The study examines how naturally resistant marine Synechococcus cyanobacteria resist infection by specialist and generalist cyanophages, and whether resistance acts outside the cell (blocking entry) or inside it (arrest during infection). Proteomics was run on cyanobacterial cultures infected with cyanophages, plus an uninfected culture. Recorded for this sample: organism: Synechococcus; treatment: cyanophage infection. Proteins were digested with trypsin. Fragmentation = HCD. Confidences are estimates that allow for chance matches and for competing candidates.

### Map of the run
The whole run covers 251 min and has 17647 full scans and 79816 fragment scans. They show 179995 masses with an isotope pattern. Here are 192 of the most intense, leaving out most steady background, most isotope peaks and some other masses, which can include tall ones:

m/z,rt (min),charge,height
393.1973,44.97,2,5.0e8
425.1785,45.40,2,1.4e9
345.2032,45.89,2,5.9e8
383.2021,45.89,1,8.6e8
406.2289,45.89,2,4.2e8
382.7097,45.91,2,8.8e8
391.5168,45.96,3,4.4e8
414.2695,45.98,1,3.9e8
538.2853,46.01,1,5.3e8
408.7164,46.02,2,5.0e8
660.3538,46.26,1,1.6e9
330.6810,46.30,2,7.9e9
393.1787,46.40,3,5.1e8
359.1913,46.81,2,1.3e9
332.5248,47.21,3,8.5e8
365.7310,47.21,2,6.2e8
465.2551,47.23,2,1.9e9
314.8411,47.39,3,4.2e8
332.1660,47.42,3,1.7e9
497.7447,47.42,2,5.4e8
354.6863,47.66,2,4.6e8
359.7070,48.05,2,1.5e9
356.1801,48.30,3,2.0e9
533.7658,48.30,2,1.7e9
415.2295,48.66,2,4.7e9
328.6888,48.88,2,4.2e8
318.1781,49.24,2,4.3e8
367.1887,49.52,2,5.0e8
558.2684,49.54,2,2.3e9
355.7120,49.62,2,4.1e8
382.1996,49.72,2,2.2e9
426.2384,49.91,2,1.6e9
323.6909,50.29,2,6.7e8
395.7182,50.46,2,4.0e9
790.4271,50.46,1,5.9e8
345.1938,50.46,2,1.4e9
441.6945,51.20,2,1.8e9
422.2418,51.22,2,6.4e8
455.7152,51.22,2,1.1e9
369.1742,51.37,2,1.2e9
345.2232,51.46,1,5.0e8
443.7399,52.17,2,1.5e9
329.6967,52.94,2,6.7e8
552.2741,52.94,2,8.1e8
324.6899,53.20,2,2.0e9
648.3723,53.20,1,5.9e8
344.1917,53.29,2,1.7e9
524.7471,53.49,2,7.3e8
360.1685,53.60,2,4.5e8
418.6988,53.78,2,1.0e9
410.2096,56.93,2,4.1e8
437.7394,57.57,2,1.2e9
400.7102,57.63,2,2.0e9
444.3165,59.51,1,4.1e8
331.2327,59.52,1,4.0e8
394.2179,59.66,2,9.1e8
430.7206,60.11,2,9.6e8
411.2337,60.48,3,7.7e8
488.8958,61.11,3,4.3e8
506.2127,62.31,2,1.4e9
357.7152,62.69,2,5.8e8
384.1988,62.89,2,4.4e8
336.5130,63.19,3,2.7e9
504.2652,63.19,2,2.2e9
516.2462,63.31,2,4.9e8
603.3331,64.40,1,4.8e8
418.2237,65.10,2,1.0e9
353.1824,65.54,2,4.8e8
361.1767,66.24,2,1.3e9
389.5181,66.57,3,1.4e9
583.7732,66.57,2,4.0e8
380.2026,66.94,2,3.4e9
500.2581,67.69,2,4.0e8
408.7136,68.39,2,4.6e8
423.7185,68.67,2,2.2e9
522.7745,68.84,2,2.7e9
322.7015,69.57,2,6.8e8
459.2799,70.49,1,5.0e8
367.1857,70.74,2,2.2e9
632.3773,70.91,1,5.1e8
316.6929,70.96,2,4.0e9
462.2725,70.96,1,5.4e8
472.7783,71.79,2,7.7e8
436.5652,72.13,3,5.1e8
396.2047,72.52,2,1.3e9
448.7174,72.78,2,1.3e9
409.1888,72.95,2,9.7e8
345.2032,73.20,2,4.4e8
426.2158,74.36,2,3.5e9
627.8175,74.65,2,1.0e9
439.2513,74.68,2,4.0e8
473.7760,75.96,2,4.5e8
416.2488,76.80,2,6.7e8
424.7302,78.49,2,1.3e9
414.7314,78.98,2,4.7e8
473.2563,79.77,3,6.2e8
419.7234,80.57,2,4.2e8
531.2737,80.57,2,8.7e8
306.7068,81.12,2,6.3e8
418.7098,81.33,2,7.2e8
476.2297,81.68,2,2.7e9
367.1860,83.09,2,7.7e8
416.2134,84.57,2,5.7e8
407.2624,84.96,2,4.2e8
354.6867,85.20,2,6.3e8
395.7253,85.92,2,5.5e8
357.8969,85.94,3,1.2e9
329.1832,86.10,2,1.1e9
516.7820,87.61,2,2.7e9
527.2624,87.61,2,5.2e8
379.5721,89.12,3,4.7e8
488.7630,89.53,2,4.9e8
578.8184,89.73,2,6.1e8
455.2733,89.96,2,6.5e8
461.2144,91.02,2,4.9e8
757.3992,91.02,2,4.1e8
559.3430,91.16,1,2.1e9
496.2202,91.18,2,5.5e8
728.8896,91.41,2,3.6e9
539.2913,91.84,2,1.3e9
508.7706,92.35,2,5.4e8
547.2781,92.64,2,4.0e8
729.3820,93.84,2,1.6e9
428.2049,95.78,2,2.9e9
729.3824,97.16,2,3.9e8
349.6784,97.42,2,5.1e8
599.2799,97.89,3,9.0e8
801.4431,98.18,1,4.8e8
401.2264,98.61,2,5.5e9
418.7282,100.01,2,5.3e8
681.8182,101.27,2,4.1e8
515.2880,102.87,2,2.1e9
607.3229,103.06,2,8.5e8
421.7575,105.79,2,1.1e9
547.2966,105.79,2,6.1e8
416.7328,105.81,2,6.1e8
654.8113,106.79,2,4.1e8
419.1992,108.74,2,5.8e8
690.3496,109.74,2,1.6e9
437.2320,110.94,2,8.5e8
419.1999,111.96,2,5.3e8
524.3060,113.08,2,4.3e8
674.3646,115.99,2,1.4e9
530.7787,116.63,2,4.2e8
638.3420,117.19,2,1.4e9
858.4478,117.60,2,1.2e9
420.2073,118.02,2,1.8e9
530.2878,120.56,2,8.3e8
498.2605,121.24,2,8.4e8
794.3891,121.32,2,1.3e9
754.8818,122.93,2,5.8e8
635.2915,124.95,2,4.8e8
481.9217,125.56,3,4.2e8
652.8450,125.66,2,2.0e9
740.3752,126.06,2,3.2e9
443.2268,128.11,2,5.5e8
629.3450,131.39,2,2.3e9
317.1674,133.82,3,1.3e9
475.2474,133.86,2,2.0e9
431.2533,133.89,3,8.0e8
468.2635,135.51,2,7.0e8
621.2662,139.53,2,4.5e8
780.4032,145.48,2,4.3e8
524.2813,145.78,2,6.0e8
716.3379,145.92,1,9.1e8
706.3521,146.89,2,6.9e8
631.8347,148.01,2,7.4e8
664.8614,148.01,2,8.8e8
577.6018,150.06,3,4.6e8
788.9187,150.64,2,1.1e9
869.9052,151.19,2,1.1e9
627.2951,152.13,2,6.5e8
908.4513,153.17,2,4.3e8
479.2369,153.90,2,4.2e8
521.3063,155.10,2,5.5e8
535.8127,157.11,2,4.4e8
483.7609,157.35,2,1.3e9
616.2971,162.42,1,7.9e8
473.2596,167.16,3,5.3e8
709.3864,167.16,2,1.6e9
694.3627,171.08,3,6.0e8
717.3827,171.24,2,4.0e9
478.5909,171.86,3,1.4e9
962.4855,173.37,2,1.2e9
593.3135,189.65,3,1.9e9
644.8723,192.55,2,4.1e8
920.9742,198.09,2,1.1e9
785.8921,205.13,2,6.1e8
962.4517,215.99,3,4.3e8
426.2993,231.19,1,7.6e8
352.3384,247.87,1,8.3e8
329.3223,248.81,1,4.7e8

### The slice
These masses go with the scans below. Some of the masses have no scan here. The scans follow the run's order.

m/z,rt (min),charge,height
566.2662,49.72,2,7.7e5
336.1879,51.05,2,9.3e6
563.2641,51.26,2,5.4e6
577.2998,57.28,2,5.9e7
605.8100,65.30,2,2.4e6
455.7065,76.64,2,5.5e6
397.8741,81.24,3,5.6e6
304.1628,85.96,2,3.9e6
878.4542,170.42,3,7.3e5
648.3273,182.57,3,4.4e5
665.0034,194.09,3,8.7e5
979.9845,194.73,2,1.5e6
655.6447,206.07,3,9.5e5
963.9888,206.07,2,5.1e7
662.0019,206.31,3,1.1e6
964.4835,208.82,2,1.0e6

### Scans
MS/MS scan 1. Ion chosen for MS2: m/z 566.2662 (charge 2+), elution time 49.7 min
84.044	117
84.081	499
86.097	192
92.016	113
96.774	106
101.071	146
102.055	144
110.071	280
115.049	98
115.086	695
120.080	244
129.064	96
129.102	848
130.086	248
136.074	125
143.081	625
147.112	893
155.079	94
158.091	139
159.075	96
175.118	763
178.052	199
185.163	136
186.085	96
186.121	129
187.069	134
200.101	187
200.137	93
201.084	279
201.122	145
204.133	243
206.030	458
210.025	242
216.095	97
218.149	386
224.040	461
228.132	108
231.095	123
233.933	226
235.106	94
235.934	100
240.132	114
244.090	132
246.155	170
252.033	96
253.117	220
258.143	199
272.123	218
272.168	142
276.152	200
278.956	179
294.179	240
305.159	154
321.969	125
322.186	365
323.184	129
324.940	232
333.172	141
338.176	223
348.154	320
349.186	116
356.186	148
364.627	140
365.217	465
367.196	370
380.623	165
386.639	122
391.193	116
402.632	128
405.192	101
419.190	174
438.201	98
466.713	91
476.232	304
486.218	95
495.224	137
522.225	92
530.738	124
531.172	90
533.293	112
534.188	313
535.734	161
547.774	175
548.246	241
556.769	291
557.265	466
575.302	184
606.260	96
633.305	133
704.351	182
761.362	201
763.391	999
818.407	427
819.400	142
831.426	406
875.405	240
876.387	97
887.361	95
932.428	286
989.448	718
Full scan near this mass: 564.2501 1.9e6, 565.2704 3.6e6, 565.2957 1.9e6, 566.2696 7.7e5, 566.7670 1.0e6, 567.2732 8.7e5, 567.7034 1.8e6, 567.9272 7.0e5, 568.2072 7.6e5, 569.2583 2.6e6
Interpretation: AAGGGGGEVAEEK, high
What each peak is: 84.044 E-H2O immonium; 84.081 K-NH3 immonium; 102.055 E immonium; 115.086 a2; 129.102 y1-H2O; 130.086 y1-NH3; 143.081 b2; 147.112 y1; 186.085 int AGG; 200.101 b3; 244.090 int GGE; 258.143 y2-H2O; 276.152 y2; 405.192 y3; 438.201 y9 2+; 466.713 y10 2+; 476.232 y4; 486.218 y11-H2O 2+; 495.224 y11 2+; 522.225 y12-NH3 2+; 530.738 y12 2+; 557.265 parent-H2O 2+; 575.302 y5; 704.351 y6; 761.362 y7; 875.405 y9; 932.428 y10; 989.448 y11

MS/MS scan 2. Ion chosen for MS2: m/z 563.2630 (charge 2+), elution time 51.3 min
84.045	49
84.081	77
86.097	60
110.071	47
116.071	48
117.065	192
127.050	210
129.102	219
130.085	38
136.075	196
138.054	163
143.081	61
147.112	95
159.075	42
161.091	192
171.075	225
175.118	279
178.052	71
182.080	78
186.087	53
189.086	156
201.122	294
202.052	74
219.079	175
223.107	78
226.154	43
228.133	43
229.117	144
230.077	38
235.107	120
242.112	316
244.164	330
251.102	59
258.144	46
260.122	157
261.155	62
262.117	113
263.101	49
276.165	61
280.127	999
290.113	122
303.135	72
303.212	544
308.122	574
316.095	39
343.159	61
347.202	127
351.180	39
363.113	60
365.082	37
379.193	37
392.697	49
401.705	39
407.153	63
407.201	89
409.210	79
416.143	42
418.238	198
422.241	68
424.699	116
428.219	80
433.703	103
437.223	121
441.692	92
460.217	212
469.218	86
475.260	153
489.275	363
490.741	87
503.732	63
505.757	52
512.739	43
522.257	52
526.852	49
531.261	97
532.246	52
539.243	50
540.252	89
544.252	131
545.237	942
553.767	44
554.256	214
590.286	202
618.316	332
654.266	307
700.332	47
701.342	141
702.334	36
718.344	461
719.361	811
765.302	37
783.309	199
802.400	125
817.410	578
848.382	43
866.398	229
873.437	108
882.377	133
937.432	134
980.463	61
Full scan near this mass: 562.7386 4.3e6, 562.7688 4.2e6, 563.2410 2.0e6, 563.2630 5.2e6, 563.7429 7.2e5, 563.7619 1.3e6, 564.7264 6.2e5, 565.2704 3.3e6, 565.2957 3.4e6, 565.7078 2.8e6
Interpretation: TSAM(+15.99)TEAAATR, high
What each peak is: 84.045 E-H2O immonium; 161.091 a2; 171.075 b2-H2O; 175.118 y1; 189.086 b2; 242.112 b3-H2O; 260.122 b3; 276.165 y2; 343.159 b4-CH4SO; 347.202 y3; 351.180 y7-H2O 2+; 401.705 y8-CH4SO 2+; 407.153 b4; 418.238 y4; 424.699 y8-H2O 2+; 433.703 y8 2+; 437.223 y9-CH4SO 2+; 460.217 y9-H2O 2+; 469.218 y9 2+; 489.275 y5; 503.732 y10-H2O 2+; 512.739 y10 2+; 531.261 parent-CH4SO 2+; 554.256 parent-H2O 2+; 618.316 y6; 702.334 y7-NH3; 719.361 y7; 802.400 y8-CH4SO; 848.382 y8-H2O; 866.398 y8; 873.437 y9-CH4SO; 937.432 y9

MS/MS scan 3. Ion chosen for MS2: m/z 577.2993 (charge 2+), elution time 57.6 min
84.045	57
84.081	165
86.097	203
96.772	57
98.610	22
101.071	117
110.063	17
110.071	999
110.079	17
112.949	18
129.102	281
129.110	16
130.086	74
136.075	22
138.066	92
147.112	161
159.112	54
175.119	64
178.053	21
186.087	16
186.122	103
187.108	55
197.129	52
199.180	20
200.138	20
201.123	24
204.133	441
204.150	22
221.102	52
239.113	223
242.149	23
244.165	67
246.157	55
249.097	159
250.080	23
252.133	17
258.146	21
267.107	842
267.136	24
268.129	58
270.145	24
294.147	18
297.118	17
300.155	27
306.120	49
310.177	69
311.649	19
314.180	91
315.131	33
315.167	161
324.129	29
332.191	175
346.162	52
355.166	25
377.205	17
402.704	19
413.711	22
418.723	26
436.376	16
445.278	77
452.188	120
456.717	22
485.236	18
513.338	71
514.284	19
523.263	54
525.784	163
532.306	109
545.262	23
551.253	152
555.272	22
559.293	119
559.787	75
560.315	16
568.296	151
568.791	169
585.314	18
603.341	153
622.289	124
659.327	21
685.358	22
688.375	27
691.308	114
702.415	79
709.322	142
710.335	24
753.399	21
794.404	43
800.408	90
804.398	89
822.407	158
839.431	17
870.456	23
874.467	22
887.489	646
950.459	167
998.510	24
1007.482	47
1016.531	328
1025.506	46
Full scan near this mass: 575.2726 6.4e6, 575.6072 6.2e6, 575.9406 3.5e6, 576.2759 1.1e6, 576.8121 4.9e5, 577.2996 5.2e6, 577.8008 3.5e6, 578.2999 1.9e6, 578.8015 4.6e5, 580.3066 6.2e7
Interpretation: HEGQVASLQGK, high
What each peak is: 84.045 E-H2O immonium; 84.081 K-NH3 immonium; 86.097 L/I immonium; 101.071 Q immonium; 110.071 H immonium; 129.102 y1-H2O; 130.086 y1-NH3; 147.112 y1; 186.087 int GQ; 186.122 y2-H2O; 187.108 y2-NH3; 201.123 int SL; 204.133 y2; 239.113 a2; 242.149 int LQ; 249.097 b2-H2O; 258.146 y5-NH3 2+; 267.107 b2; 297.118 int EGQ-H2O; 306.120 b3-H2O; 311.649 b6 2+; 314.180 y3-H2O; 315.131 int EGQ; 315.167 y3-NH3; 324.129 b3; 332.191 y3; 346.162 b7-H2O 2+; 355.166 b7 2+; 402.704 b8-H2O 2+; 445.278 y4; 452.188 b4; 523.263 a5; 532.306 y5; 551.253 b5; 568.296 parent-H2O 2+; 568.791 parent-NH3 2+; 603.341 y6; 622.289 b6; 691.308 b7-H2O; 702.415 y7; 709.322 b7; 804.398 b8-H2O; 822.407 b8; 870.456 y9-NH3; 887.489 y9; 950.459 b9; 998.510 y10-H2O; 1007.482 b10; 1016.531 y10

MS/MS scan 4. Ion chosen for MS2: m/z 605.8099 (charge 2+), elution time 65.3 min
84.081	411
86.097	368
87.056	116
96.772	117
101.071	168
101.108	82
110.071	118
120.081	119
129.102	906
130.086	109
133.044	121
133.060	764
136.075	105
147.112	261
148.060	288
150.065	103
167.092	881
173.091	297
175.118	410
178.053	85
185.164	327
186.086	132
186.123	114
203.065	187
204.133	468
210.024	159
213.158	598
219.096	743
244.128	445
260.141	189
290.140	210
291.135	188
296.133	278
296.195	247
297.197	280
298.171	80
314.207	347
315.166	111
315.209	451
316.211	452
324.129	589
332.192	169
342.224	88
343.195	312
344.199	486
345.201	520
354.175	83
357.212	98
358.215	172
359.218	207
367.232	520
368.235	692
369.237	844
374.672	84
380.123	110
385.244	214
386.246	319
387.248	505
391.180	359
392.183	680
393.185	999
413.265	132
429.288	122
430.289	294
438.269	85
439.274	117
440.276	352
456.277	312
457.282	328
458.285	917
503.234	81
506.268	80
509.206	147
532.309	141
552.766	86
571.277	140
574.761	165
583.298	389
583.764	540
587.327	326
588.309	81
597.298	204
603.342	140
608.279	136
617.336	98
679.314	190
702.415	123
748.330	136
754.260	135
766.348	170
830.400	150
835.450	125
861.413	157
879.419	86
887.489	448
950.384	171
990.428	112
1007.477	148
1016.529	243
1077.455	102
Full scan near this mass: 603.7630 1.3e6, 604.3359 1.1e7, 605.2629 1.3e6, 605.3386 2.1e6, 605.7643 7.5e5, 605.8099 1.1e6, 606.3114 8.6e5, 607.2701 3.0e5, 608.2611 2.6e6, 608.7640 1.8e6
Against scan 3, the neutral mass is about 57.02 Da heavier. Shared peaks include that scan's y1, y2, y3, y5, y6, y7, y9 and y10. Shifted by that mass: scan 3's b2 to 324.129, b4 to 509.206, b5 to 608.279, b6 to 679.314, b7 to 766.348.
Interpretation: H(+57.02)EGQVASLQGK, medium; (+57.02)-HEGQVASLQGK, very low
What each peak is under the best match: 84.081 K-NH3 immonium; 86.097 L/I immonium; 101.071 Q immonium; 101.108 K immonium; 110.071 H immonium; 129.102 y1-H2O; 130.086 y1-NH3; 147.112 y1; 167.092 a1; 186.123 y2-H2O; 204.133 y2; 296.133 a2; 315.166 y3-NH3; 324.129 b2; 332.192 y3; 343.195 y7-NH3 2+; 374.672 b7-H2O 2+; 509.206 b4; 532.309 y5; 597.298 parent-NH3 2+; 603.342 y6; 608.279 b5; 679.314 b6; 702.415 y7; 748.330 b7-H2O; 766.348 b7; 861.413 b8-H2O; 879.419 b8; 887.489 y9; 1007.477 b9; 1016.529 y10

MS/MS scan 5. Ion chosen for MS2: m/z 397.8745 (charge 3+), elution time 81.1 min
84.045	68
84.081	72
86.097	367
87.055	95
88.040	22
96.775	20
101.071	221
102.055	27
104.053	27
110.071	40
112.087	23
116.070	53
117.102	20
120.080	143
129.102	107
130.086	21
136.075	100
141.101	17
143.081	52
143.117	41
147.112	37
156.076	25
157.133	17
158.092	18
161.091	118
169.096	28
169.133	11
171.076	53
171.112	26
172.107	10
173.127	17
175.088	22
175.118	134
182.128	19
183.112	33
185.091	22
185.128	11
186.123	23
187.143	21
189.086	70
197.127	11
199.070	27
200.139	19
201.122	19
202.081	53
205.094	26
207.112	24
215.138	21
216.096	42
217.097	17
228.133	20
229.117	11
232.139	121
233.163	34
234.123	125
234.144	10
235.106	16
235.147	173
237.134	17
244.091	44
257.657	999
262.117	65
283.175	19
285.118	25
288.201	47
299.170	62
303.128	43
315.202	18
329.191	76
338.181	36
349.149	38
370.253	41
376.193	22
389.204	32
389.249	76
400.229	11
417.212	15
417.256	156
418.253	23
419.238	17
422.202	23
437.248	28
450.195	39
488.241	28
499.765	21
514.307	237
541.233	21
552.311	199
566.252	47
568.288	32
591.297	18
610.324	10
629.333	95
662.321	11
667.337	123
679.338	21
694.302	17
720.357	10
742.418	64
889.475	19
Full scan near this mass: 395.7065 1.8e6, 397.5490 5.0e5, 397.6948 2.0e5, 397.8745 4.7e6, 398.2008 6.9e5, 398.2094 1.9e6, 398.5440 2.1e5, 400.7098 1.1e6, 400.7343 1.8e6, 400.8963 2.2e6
Interpretation: TSNFIDPK(+57.02)GR, fairly high; TSNFLDPK(+57.02)GR, very low
What each peak is under the best match: 86.097 L/I immonium; 87.055 N immonium; 88.040 D immonium; 112.087 R-NH3 immonium; 120.080 F immonium; 158.092 y1-NH3; 161.091 a2; 171.076 b2-H2O; 175.118 y1; 189.086 b2; 201.122 int ID-CO; 202.081 int SN; 229.117 int ID; 232.139 y2; 234.123 int NF-CO; 257.657 y4 2+; 262.117 int NF; 283.175 int PK(+57.02); 285.118 b3-H2O; 303.128 b3; 349.149 int SNF; 400.229 y3-NH3; 417.256 y3; 422.202 a4; 450.195 b4; 514.307 y4; 629.333 y5; 742.418 y6

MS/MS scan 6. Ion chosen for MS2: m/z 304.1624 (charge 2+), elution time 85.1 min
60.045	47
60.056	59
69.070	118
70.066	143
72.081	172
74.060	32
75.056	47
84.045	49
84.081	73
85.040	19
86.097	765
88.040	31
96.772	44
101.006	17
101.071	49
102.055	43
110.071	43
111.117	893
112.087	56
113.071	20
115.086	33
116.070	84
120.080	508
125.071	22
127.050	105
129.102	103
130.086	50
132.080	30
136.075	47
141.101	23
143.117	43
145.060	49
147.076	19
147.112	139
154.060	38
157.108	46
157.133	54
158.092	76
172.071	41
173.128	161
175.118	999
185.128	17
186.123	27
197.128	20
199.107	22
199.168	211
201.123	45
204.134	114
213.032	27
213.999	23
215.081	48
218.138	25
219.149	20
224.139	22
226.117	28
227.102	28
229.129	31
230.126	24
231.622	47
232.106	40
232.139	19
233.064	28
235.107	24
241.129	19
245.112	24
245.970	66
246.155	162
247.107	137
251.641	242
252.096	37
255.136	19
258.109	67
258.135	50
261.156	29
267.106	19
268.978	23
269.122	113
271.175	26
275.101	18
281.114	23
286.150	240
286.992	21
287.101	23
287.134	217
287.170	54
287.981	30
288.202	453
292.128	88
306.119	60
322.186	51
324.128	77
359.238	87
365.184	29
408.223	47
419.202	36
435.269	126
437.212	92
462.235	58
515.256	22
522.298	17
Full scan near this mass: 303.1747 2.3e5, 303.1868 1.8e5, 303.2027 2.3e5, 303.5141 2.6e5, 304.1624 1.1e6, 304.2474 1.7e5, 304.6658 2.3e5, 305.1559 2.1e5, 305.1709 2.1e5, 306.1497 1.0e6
Interpretation: no confident match

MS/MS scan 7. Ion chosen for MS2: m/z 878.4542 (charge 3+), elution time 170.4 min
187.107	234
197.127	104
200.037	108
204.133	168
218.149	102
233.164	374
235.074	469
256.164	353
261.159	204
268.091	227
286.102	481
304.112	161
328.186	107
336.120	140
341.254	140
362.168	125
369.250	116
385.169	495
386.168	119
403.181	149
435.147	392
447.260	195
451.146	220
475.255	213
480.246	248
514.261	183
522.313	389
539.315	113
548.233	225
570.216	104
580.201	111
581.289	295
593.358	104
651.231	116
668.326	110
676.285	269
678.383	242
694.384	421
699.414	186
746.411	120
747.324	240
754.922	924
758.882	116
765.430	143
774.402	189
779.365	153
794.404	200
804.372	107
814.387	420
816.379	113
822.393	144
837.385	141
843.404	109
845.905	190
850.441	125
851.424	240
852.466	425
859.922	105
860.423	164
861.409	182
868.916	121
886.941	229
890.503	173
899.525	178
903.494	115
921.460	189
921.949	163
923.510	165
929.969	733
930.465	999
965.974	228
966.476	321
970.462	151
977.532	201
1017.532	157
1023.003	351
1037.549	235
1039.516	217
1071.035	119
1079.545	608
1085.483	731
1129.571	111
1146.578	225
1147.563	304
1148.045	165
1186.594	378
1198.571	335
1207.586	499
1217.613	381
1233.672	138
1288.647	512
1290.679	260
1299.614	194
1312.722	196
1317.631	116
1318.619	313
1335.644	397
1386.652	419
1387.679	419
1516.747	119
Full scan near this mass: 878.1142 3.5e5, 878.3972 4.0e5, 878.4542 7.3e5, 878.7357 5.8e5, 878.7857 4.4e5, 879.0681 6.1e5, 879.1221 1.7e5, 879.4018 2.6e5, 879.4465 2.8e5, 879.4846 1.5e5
Interpretation: no peptide assigned

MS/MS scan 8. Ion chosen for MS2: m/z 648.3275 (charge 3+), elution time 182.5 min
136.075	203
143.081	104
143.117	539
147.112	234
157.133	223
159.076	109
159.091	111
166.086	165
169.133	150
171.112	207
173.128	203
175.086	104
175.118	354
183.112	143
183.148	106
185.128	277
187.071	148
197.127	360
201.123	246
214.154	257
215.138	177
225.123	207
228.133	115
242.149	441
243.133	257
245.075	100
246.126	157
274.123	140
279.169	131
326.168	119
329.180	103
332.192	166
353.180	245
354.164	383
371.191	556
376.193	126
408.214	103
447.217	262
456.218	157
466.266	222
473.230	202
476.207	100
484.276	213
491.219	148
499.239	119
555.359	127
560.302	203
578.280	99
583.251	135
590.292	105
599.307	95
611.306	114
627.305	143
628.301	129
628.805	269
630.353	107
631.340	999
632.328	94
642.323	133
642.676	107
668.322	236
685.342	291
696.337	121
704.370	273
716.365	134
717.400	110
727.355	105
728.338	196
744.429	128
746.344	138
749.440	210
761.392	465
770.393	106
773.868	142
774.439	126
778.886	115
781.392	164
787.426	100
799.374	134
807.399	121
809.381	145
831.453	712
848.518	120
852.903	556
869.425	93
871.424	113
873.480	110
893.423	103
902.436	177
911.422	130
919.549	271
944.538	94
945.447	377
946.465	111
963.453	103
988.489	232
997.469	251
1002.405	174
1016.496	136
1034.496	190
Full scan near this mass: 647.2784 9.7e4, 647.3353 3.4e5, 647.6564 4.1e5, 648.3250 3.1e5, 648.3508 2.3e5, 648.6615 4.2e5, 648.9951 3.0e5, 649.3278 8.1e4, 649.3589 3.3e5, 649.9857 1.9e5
Interpretation: GIGEDPVLQAW(+15.99)GPFNQAK, low
What each peak is: 143.117 a2; 147.112 y1; 159.091 W immonium; 171.112 b2; 201.123 y2-NH3; 228.133 b3; 329.180 y3-NH3; 590.292 y5-NH3; 642.323 parent-H2O 3+; 668.322 b7; 704.370 y6; 761.392 y7; 1034.496 y9

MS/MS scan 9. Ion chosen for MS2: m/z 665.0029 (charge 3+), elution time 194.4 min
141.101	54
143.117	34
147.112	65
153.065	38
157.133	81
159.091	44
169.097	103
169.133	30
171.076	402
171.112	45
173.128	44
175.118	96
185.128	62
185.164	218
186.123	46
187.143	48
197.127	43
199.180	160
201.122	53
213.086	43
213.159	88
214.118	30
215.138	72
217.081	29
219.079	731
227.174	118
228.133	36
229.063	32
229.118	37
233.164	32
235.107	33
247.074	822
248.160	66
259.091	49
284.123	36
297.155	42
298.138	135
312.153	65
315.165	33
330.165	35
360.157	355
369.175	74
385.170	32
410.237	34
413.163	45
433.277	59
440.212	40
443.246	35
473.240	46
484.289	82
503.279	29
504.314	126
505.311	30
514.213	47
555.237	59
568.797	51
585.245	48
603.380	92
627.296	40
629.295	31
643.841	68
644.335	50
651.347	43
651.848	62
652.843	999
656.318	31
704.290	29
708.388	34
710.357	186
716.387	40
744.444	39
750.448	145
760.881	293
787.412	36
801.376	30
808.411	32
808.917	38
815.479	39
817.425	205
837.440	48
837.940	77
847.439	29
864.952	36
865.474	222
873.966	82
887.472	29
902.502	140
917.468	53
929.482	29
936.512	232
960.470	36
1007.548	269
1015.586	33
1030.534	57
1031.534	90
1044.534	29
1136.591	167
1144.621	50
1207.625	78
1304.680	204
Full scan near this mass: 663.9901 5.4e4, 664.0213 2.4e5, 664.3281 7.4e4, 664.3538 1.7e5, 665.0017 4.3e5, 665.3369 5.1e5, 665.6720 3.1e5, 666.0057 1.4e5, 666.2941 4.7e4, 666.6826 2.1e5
Interpretation: DMLLTDPAEAADFVAK(+57.02)TK, fairly high
What each peak is: 141.101 int PA-CO; 143.117 int VA-CO; 147.112 y1; 169.097 int PA; 171.112 int VA; 187.143 int LT-CO; 197.127 int LT-H2O; 199.180 int LL-CO; 213.086 int DP; 215.138 int LT; 217.081 int TD; 219.079 a2; 227.174 int LL; 229.063 b2-H2O; 247.074 b2; 248.160 y2; 284.123 int DPA; 298.138 int PAE; 312.153 int LTD-H2O; 330.165 int LTD; 360.157 b3; 369.175 int PAEA; 385.170 int TDPA; 413.163 int DPAE; 433.277 y3; 440.212 int PAEAA; 443.246 int LLTD; 473.240 b4; 504.314 y4; 555.237 int PAEAAD; 568.797 y10 2+; 603.380 y5; 643.841 y12-H2O 2+; 644.335 y12-NH3 2+; 652.843 y12 2+; 710.357 y13 2+; 750.448 y6; 760.881 y14 2+; 808.411 y15-H2O 2+; 808.917 y15-NH3 2+; 817.425 y15 2+; 864.952 y16-H2O 2+; 865.474 y7; 873.966 y16 2+; 936.512 y8; 1007.548 y9; 1136.591 y10; 1207.625 y11; 1304.680 y12

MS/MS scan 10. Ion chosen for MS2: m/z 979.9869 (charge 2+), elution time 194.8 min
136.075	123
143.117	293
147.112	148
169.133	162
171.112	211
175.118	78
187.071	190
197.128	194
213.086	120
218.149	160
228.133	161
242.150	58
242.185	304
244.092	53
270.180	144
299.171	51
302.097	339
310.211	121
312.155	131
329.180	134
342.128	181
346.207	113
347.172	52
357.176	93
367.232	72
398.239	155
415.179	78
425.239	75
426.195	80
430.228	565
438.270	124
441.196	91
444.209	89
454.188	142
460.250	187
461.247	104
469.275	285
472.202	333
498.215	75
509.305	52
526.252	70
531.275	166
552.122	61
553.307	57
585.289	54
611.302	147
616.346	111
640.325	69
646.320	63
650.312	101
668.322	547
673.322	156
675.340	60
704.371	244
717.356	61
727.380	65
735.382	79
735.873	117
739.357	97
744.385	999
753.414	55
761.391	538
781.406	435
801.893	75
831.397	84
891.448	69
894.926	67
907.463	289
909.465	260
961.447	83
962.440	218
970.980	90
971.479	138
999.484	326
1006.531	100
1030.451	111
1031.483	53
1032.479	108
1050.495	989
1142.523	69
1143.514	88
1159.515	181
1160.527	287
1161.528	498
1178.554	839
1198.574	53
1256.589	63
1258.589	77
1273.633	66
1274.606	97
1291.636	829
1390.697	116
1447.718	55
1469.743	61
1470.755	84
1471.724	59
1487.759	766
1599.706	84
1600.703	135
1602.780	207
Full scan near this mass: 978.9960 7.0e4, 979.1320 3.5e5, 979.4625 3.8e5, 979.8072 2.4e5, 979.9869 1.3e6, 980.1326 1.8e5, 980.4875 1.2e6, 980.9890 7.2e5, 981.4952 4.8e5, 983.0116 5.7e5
Interpretation: GIGEDPVLQAW(+31.99)GPFNQAK, fairly high
What each peak is: 143.117 a2; 147.112 y1; 169.133 int PV-CO; 171.112 b2; 187.071 int GE; 197.128 int PV; 213.086 int DP; 218.149 y2; 228.133 b3; 242.150 int LQ; 302.097 int GED; 310.211 int PVL; 312.155 int DPV; 329.180 y3-NH3; 342.128 int EDP; 346.207 y3; 357.176 b4; 415.179 int IGED; 425.239 int DPVL; 438.270 int PVLQ; 441.196 int EDPV; 444.209 a5; 454.188 b5-H2O; 460.250 y4; 472.202 b5; 509.305 int PVLQA; 640.325 a7; 646.320 y11 2+; 650.312 b7-H2O; 668.322 b7; 704.371 y6; 735.873 y13-NH3 2+; 744.385 y13 2+; 753.414 a8; 761.391 y7; 781.406 b8; 801.893 y14 2+; 891.448 b9-H2O; 894.926 y16 2+; 909.465 b9; 962.440 y8-NH3; 970.980 parent-H2O 2+; 971.479 parent-H2O 2+ M+1; 1050.495 y9; 1161.528 y10-NH3; 1178.554 y10; 1198.574 b11; 1274.606 y11-NH3; 1291.636 y11; 1390.697 y12; 1487.759 y13; 1602.780 y14

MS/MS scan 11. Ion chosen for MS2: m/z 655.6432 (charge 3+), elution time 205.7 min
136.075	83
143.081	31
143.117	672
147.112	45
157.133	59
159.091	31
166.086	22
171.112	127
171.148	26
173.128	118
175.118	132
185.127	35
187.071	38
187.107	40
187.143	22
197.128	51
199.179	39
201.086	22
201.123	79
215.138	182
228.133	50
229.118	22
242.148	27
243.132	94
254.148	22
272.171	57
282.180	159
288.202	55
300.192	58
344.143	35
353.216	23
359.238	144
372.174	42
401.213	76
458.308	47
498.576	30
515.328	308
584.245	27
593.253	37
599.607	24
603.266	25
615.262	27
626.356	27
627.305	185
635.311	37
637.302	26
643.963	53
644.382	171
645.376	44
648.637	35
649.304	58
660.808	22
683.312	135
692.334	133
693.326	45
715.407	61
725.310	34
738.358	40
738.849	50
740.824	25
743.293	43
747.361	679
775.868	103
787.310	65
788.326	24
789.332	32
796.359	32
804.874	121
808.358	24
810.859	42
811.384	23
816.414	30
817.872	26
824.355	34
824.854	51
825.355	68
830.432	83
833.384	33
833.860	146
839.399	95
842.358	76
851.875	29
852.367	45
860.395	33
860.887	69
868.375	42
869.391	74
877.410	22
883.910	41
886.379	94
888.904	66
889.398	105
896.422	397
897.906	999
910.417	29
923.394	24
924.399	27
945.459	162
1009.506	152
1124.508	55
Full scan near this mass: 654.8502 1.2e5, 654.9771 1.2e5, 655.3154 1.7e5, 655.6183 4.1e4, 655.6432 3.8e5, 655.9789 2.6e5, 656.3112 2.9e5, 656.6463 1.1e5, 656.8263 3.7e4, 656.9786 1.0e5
Interpretation: none found

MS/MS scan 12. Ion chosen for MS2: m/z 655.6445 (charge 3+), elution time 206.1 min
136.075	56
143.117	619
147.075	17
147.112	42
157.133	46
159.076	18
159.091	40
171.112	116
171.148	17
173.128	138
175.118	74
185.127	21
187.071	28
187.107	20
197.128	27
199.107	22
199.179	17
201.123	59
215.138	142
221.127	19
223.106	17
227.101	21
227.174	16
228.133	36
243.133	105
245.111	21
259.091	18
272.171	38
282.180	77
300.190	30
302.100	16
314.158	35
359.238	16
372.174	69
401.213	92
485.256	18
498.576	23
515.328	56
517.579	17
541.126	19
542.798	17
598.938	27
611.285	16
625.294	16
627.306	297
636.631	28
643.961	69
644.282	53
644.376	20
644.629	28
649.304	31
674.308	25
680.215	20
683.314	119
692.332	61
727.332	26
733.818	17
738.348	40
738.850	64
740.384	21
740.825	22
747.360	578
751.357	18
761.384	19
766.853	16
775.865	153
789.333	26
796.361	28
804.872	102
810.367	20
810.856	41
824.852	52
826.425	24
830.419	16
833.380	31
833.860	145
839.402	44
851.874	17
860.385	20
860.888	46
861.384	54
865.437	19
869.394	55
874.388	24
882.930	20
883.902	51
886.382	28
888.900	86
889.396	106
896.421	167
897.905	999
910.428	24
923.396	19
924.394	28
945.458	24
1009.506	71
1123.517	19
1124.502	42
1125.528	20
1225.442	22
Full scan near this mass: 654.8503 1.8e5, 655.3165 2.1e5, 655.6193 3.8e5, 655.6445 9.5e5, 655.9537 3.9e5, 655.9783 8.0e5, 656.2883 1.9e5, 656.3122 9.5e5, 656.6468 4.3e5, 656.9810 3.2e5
Interpretation: unassigned

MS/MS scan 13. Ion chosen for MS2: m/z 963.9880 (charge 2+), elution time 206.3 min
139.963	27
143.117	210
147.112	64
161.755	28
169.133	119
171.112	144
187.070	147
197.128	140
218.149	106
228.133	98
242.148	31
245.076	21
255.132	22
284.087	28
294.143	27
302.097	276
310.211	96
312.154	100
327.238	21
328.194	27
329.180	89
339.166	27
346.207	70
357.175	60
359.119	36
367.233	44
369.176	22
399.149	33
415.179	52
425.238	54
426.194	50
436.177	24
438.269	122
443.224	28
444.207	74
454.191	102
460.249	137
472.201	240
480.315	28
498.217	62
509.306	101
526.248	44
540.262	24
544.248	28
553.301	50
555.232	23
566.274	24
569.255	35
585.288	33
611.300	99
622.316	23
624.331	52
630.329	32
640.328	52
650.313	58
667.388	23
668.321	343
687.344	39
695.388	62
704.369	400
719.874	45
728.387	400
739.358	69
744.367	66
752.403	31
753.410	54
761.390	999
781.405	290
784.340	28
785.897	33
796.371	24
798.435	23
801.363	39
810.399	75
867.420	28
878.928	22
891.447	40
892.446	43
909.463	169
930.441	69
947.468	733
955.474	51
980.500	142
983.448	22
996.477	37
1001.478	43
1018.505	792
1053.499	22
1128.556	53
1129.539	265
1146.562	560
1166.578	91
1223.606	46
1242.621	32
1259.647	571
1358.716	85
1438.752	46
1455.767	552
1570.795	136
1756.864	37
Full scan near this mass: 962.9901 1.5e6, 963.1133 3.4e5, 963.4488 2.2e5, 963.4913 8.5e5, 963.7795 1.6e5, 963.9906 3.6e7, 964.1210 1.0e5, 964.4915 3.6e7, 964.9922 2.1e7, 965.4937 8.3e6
Relative to scan 10, this peptide measures about 32.00 Da lighter. The peaks in common include scan 10's b8, b9, y1, y2, y3, y4, y6 and y7. Shifted by that mass, divided by the ion's charge: scan 10's b11 to 1166.578, y9 to 1018.505, y10 to 1146.562, y11 to 1259.647, y11 2+ to 630.329.
Interpretation: GIGEDPVLQAWGPFNQAK, high
What each peak is: 143.117 a2; 147.112 y1; 169.133 int PV-CO; 171.112 b2; 187.070 int GE; 197.128 int PV; 218.149 y2; 228.133 b3; 242.148 int LQ; 245.076 int ED; 284.087 int GED-H2O; 302.097 int GED; 310.211 int PVL; 312.154 int DPV; 328.194 y3-H2O; 329.180 y3-NH3; 339.166 b4-H2O; 346.207 y3; 357.175 b4; 399.149 int GEDP; 415.179 int IGED; 425.238 int DPVL; 438.269 int PVLQ; 443.224 y4-NH3; 444.207 a5; 454.191 b5-H2O; 460.249 y4; 472.201 b5; 509.306 int PVLQA; 569.255 b6; 630.329 y11 2+; 640.328 a7; 650.313 b7-H2O; 668.321 b7; 687.344 y6-NH3; 695.388 int PVLQAW; 704.369 y6; 719.874 y13-NH3 2+; 728.387 y13 2+; 744.367 y7-NH3; 753.410 a8; 761.390 y7; 781.405 b8; 785.897 y14 2+; 878.928 y16 2+; 891.447 b9-H2O; 892.446 b9-H2O M+1; 909.463 b9; 930.441 y8-NH3; 947.468 y8; 955.474 parent-NH3 2+; 980.500 b10; 1001.478 y9-NH3; 1018.505 y9; 1129.539 y10-NH3; 1146.562 y10; 1166.578 b11; 1223.606 b12; 1242.621 y11-NH3; 1259.647 y11; 1358.716 y12; 1438.752 y13-NH3; 1455.767 y13; 1570.795 y14; 1756.864 y16

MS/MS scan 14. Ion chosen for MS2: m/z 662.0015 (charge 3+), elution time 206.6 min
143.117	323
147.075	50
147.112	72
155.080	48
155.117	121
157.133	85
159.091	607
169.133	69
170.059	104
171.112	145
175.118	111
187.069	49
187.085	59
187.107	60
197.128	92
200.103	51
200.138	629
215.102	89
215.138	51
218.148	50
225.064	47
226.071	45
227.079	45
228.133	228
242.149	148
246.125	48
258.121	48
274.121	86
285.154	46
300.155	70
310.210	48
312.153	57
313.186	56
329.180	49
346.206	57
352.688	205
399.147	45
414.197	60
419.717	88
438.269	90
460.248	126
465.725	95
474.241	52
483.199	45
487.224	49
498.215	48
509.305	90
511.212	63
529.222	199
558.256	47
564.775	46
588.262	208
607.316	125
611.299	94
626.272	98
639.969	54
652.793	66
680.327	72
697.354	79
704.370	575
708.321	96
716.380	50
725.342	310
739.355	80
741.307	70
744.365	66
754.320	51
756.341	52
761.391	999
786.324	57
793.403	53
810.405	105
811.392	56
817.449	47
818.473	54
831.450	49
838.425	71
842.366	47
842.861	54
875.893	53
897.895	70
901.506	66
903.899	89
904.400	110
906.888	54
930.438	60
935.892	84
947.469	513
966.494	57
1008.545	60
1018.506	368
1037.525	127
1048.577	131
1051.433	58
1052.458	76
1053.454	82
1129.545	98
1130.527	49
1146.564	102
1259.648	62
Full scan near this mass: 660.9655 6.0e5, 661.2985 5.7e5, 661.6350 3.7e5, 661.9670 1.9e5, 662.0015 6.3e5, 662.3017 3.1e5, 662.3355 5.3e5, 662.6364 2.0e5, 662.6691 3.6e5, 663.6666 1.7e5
Interpretation: GIGE(+57.02)DPVLQAWGPFNQAK, very low; (+57.02)-GIGEDPVLQAWGPFNQAK, very low
What each peak is under the best match: 143.117 a2; 147.112 y1; 155.080 int GP; 159.091 W immonium; 169.133 int PV-CO; 171.112 b2; 197.128 int PV; 200.103 int QA; 200.138 a3; 218.148 y2; 228.133 b3; 242.149 int LQ; 258.121 int AW; 310.210 int PVL; 312.153 int DPV; 313.186 int LQA; 329.180 y3-NH3; 346.206 y3; 352.688 y6 2+; 399.147 int E(+57.02)DP; 414.197 b4; 438.269 int PVLQ; 460.248 y4; 465.725 y8-NH3 2+; 474.241 y8 2+; 487.224 int PFNQ; 498.215 int E(+57.02)DPV; 509.305 int PVLQA; 511.212 b5-H2O; 529.222 b5; 607.316 y5; 626.272 b6; 704.370 y6; 725.342 b7; 744.365 y7-NH3; 761.391 y7; 838.425 b8; 930.438 y8-NH3; 947.469 y8; 1018.506 y9; 1037.525 b10; 1129.545 y10-NH3; 1146.564 y10; 1259.648 y11

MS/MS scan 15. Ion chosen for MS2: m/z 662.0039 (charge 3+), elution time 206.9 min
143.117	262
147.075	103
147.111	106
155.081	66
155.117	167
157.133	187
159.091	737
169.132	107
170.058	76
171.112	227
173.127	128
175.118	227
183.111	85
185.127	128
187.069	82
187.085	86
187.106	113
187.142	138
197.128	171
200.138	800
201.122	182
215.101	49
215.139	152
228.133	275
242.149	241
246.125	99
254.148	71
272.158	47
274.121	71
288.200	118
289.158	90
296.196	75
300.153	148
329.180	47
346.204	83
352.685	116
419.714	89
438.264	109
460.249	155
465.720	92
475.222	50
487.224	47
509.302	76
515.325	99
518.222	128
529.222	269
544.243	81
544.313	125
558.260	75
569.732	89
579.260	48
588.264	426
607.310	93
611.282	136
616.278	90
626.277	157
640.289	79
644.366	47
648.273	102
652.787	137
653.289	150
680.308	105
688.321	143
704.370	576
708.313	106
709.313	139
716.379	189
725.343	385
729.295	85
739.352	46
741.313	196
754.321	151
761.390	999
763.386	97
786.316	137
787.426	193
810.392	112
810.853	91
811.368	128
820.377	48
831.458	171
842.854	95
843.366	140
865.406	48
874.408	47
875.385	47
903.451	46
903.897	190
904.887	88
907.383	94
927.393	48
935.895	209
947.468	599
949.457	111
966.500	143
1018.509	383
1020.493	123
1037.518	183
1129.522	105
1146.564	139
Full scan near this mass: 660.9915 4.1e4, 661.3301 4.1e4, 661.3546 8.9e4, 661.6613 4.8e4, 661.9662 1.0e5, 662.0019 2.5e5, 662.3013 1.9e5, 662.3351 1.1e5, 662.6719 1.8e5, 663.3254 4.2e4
Interpretation: GIGE(+57.02)DPVLQAWGPFNQAK, very low; GIGED(+57.02)PVLQAWGPFNQAK, very low; (+57.02)-GIGEDPVLQAWGPFNQAK, very low
What each peak is under the best match: 143.117 a2; 147.111 y1; 155.081 int GP; 159.091 W immonium; 169.132 int PV-CO; 171.112 b2; 197.128 int PV; 200.138 a3; 201.122 y2-NH3; 228.133 b3; 242.149 int LQ; 329.180 y3-NH3; 346.204 y3; 352.685 y6 2+; 460.249 y4; 465.720 y8-NH3 2+; 487.224 int PFNQ; 509.302 int PVLQA; 529.222 b5; 558.260 int PFNQA; 607.310 y5; 626.277 b6; 704.370 y6; 725.343 b7; 761.390 y7; 947.468 y8; 949.457 b9-NH3; 1018.509 y9; 1020.493 b10-NH3; 1037.518 b10; 1129.522 y10-NH3; 1146.564 y10

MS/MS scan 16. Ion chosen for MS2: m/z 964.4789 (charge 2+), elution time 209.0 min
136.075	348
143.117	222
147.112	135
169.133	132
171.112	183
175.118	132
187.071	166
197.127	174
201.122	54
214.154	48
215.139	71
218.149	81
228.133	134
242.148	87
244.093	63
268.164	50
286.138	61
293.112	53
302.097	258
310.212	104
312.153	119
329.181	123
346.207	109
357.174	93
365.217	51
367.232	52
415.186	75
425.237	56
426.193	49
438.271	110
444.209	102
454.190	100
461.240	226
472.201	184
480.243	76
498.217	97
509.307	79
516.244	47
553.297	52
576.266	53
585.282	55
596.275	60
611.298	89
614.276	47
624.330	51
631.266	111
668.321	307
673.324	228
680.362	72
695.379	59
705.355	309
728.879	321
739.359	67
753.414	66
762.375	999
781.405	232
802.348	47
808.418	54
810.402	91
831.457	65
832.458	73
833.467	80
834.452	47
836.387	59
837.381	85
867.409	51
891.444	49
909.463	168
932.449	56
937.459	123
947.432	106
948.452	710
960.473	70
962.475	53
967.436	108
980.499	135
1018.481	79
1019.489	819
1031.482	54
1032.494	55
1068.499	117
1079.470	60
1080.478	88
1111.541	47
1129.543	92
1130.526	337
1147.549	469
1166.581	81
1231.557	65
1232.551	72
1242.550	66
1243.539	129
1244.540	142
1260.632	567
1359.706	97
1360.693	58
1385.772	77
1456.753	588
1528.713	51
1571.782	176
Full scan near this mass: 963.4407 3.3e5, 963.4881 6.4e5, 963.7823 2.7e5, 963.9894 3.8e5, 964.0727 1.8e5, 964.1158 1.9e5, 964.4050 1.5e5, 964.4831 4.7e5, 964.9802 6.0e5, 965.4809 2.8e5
Against scan 13, this peptide measures about 0.98 Da heavier. Recurring here: scan 13's b7, b8, b9, b10, b11, y1, y2 and y3. Moved by the same mass: scan 13's y6 to 705.355, y7 to 762.375, y8 to 948.452, y9 to 1019.489, y10 to 1147.549.
Interpretation: GIGEDPVLQAWGPFN(+0.98)QAK, high
What each peak is: 143.117 a2; 147.112 y1; 169.133 int PV-CO; 171.112 b2; 187.071 int GE; 197.127 int PV; 201.122 y2-NH3; 214.154 int LQ-CO; 218.149 y2; 228.133 b3; 242.148 int LQ; 244.093 int N(+0.98)Q; 302.097 int GED; 310.212 int PVL; 312.153 int DPV; 329.181 y3-NH3; 346.207 y3; 357.174 b4; 425.237 int DPVL; 438.271 int PVLQ; 444.209 y4-NH3; 454.190 b5-H2O; 472.201 b5; 509.307 int PVLQA; 668.321 b7; 705.355 y6; 728.879 y13 2+; 753.414 a8; 762.375 y7; 781.405 b8; 909.463 b9; 948.452 y8; 980.499 b10; 1019.489 y9; 1130.526 y10-NH3; 1147.549 y10; 1166.581 b11; 1260.632 y11; 1359.706 y12; 1456.753 y13; 1571.782 y14

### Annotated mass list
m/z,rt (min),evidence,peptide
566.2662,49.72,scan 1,AAGGGGGEVAEEK
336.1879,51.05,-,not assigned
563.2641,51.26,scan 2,TSAM(+15.99)TEAAATR
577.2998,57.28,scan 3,HEGQVASLQGK
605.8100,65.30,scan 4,H(+57.02)EGQVASLQGK (site uncertain)
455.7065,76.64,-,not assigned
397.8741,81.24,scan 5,TSNFIDPK(+57.02)GR
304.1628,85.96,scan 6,not assigned
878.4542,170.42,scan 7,not assigned
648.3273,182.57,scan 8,GIGEDPVLQAW(+15.99)GPFNQAK (only a guess)
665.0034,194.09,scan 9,DMLLTDPAEAADFVAK(+57.02)TK
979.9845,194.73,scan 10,GIGEDPVLQAW(+31.99)GPFNQAK
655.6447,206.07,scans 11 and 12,not assigned
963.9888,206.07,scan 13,GIGEDPVLQAWGPFNQAK
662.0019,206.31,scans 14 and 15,GIGE(+57.02)DPVLQAWGPFNQAK (only a guess)
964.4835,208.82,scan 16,GIGEDPVLQAWGPFN(+0.98)QAK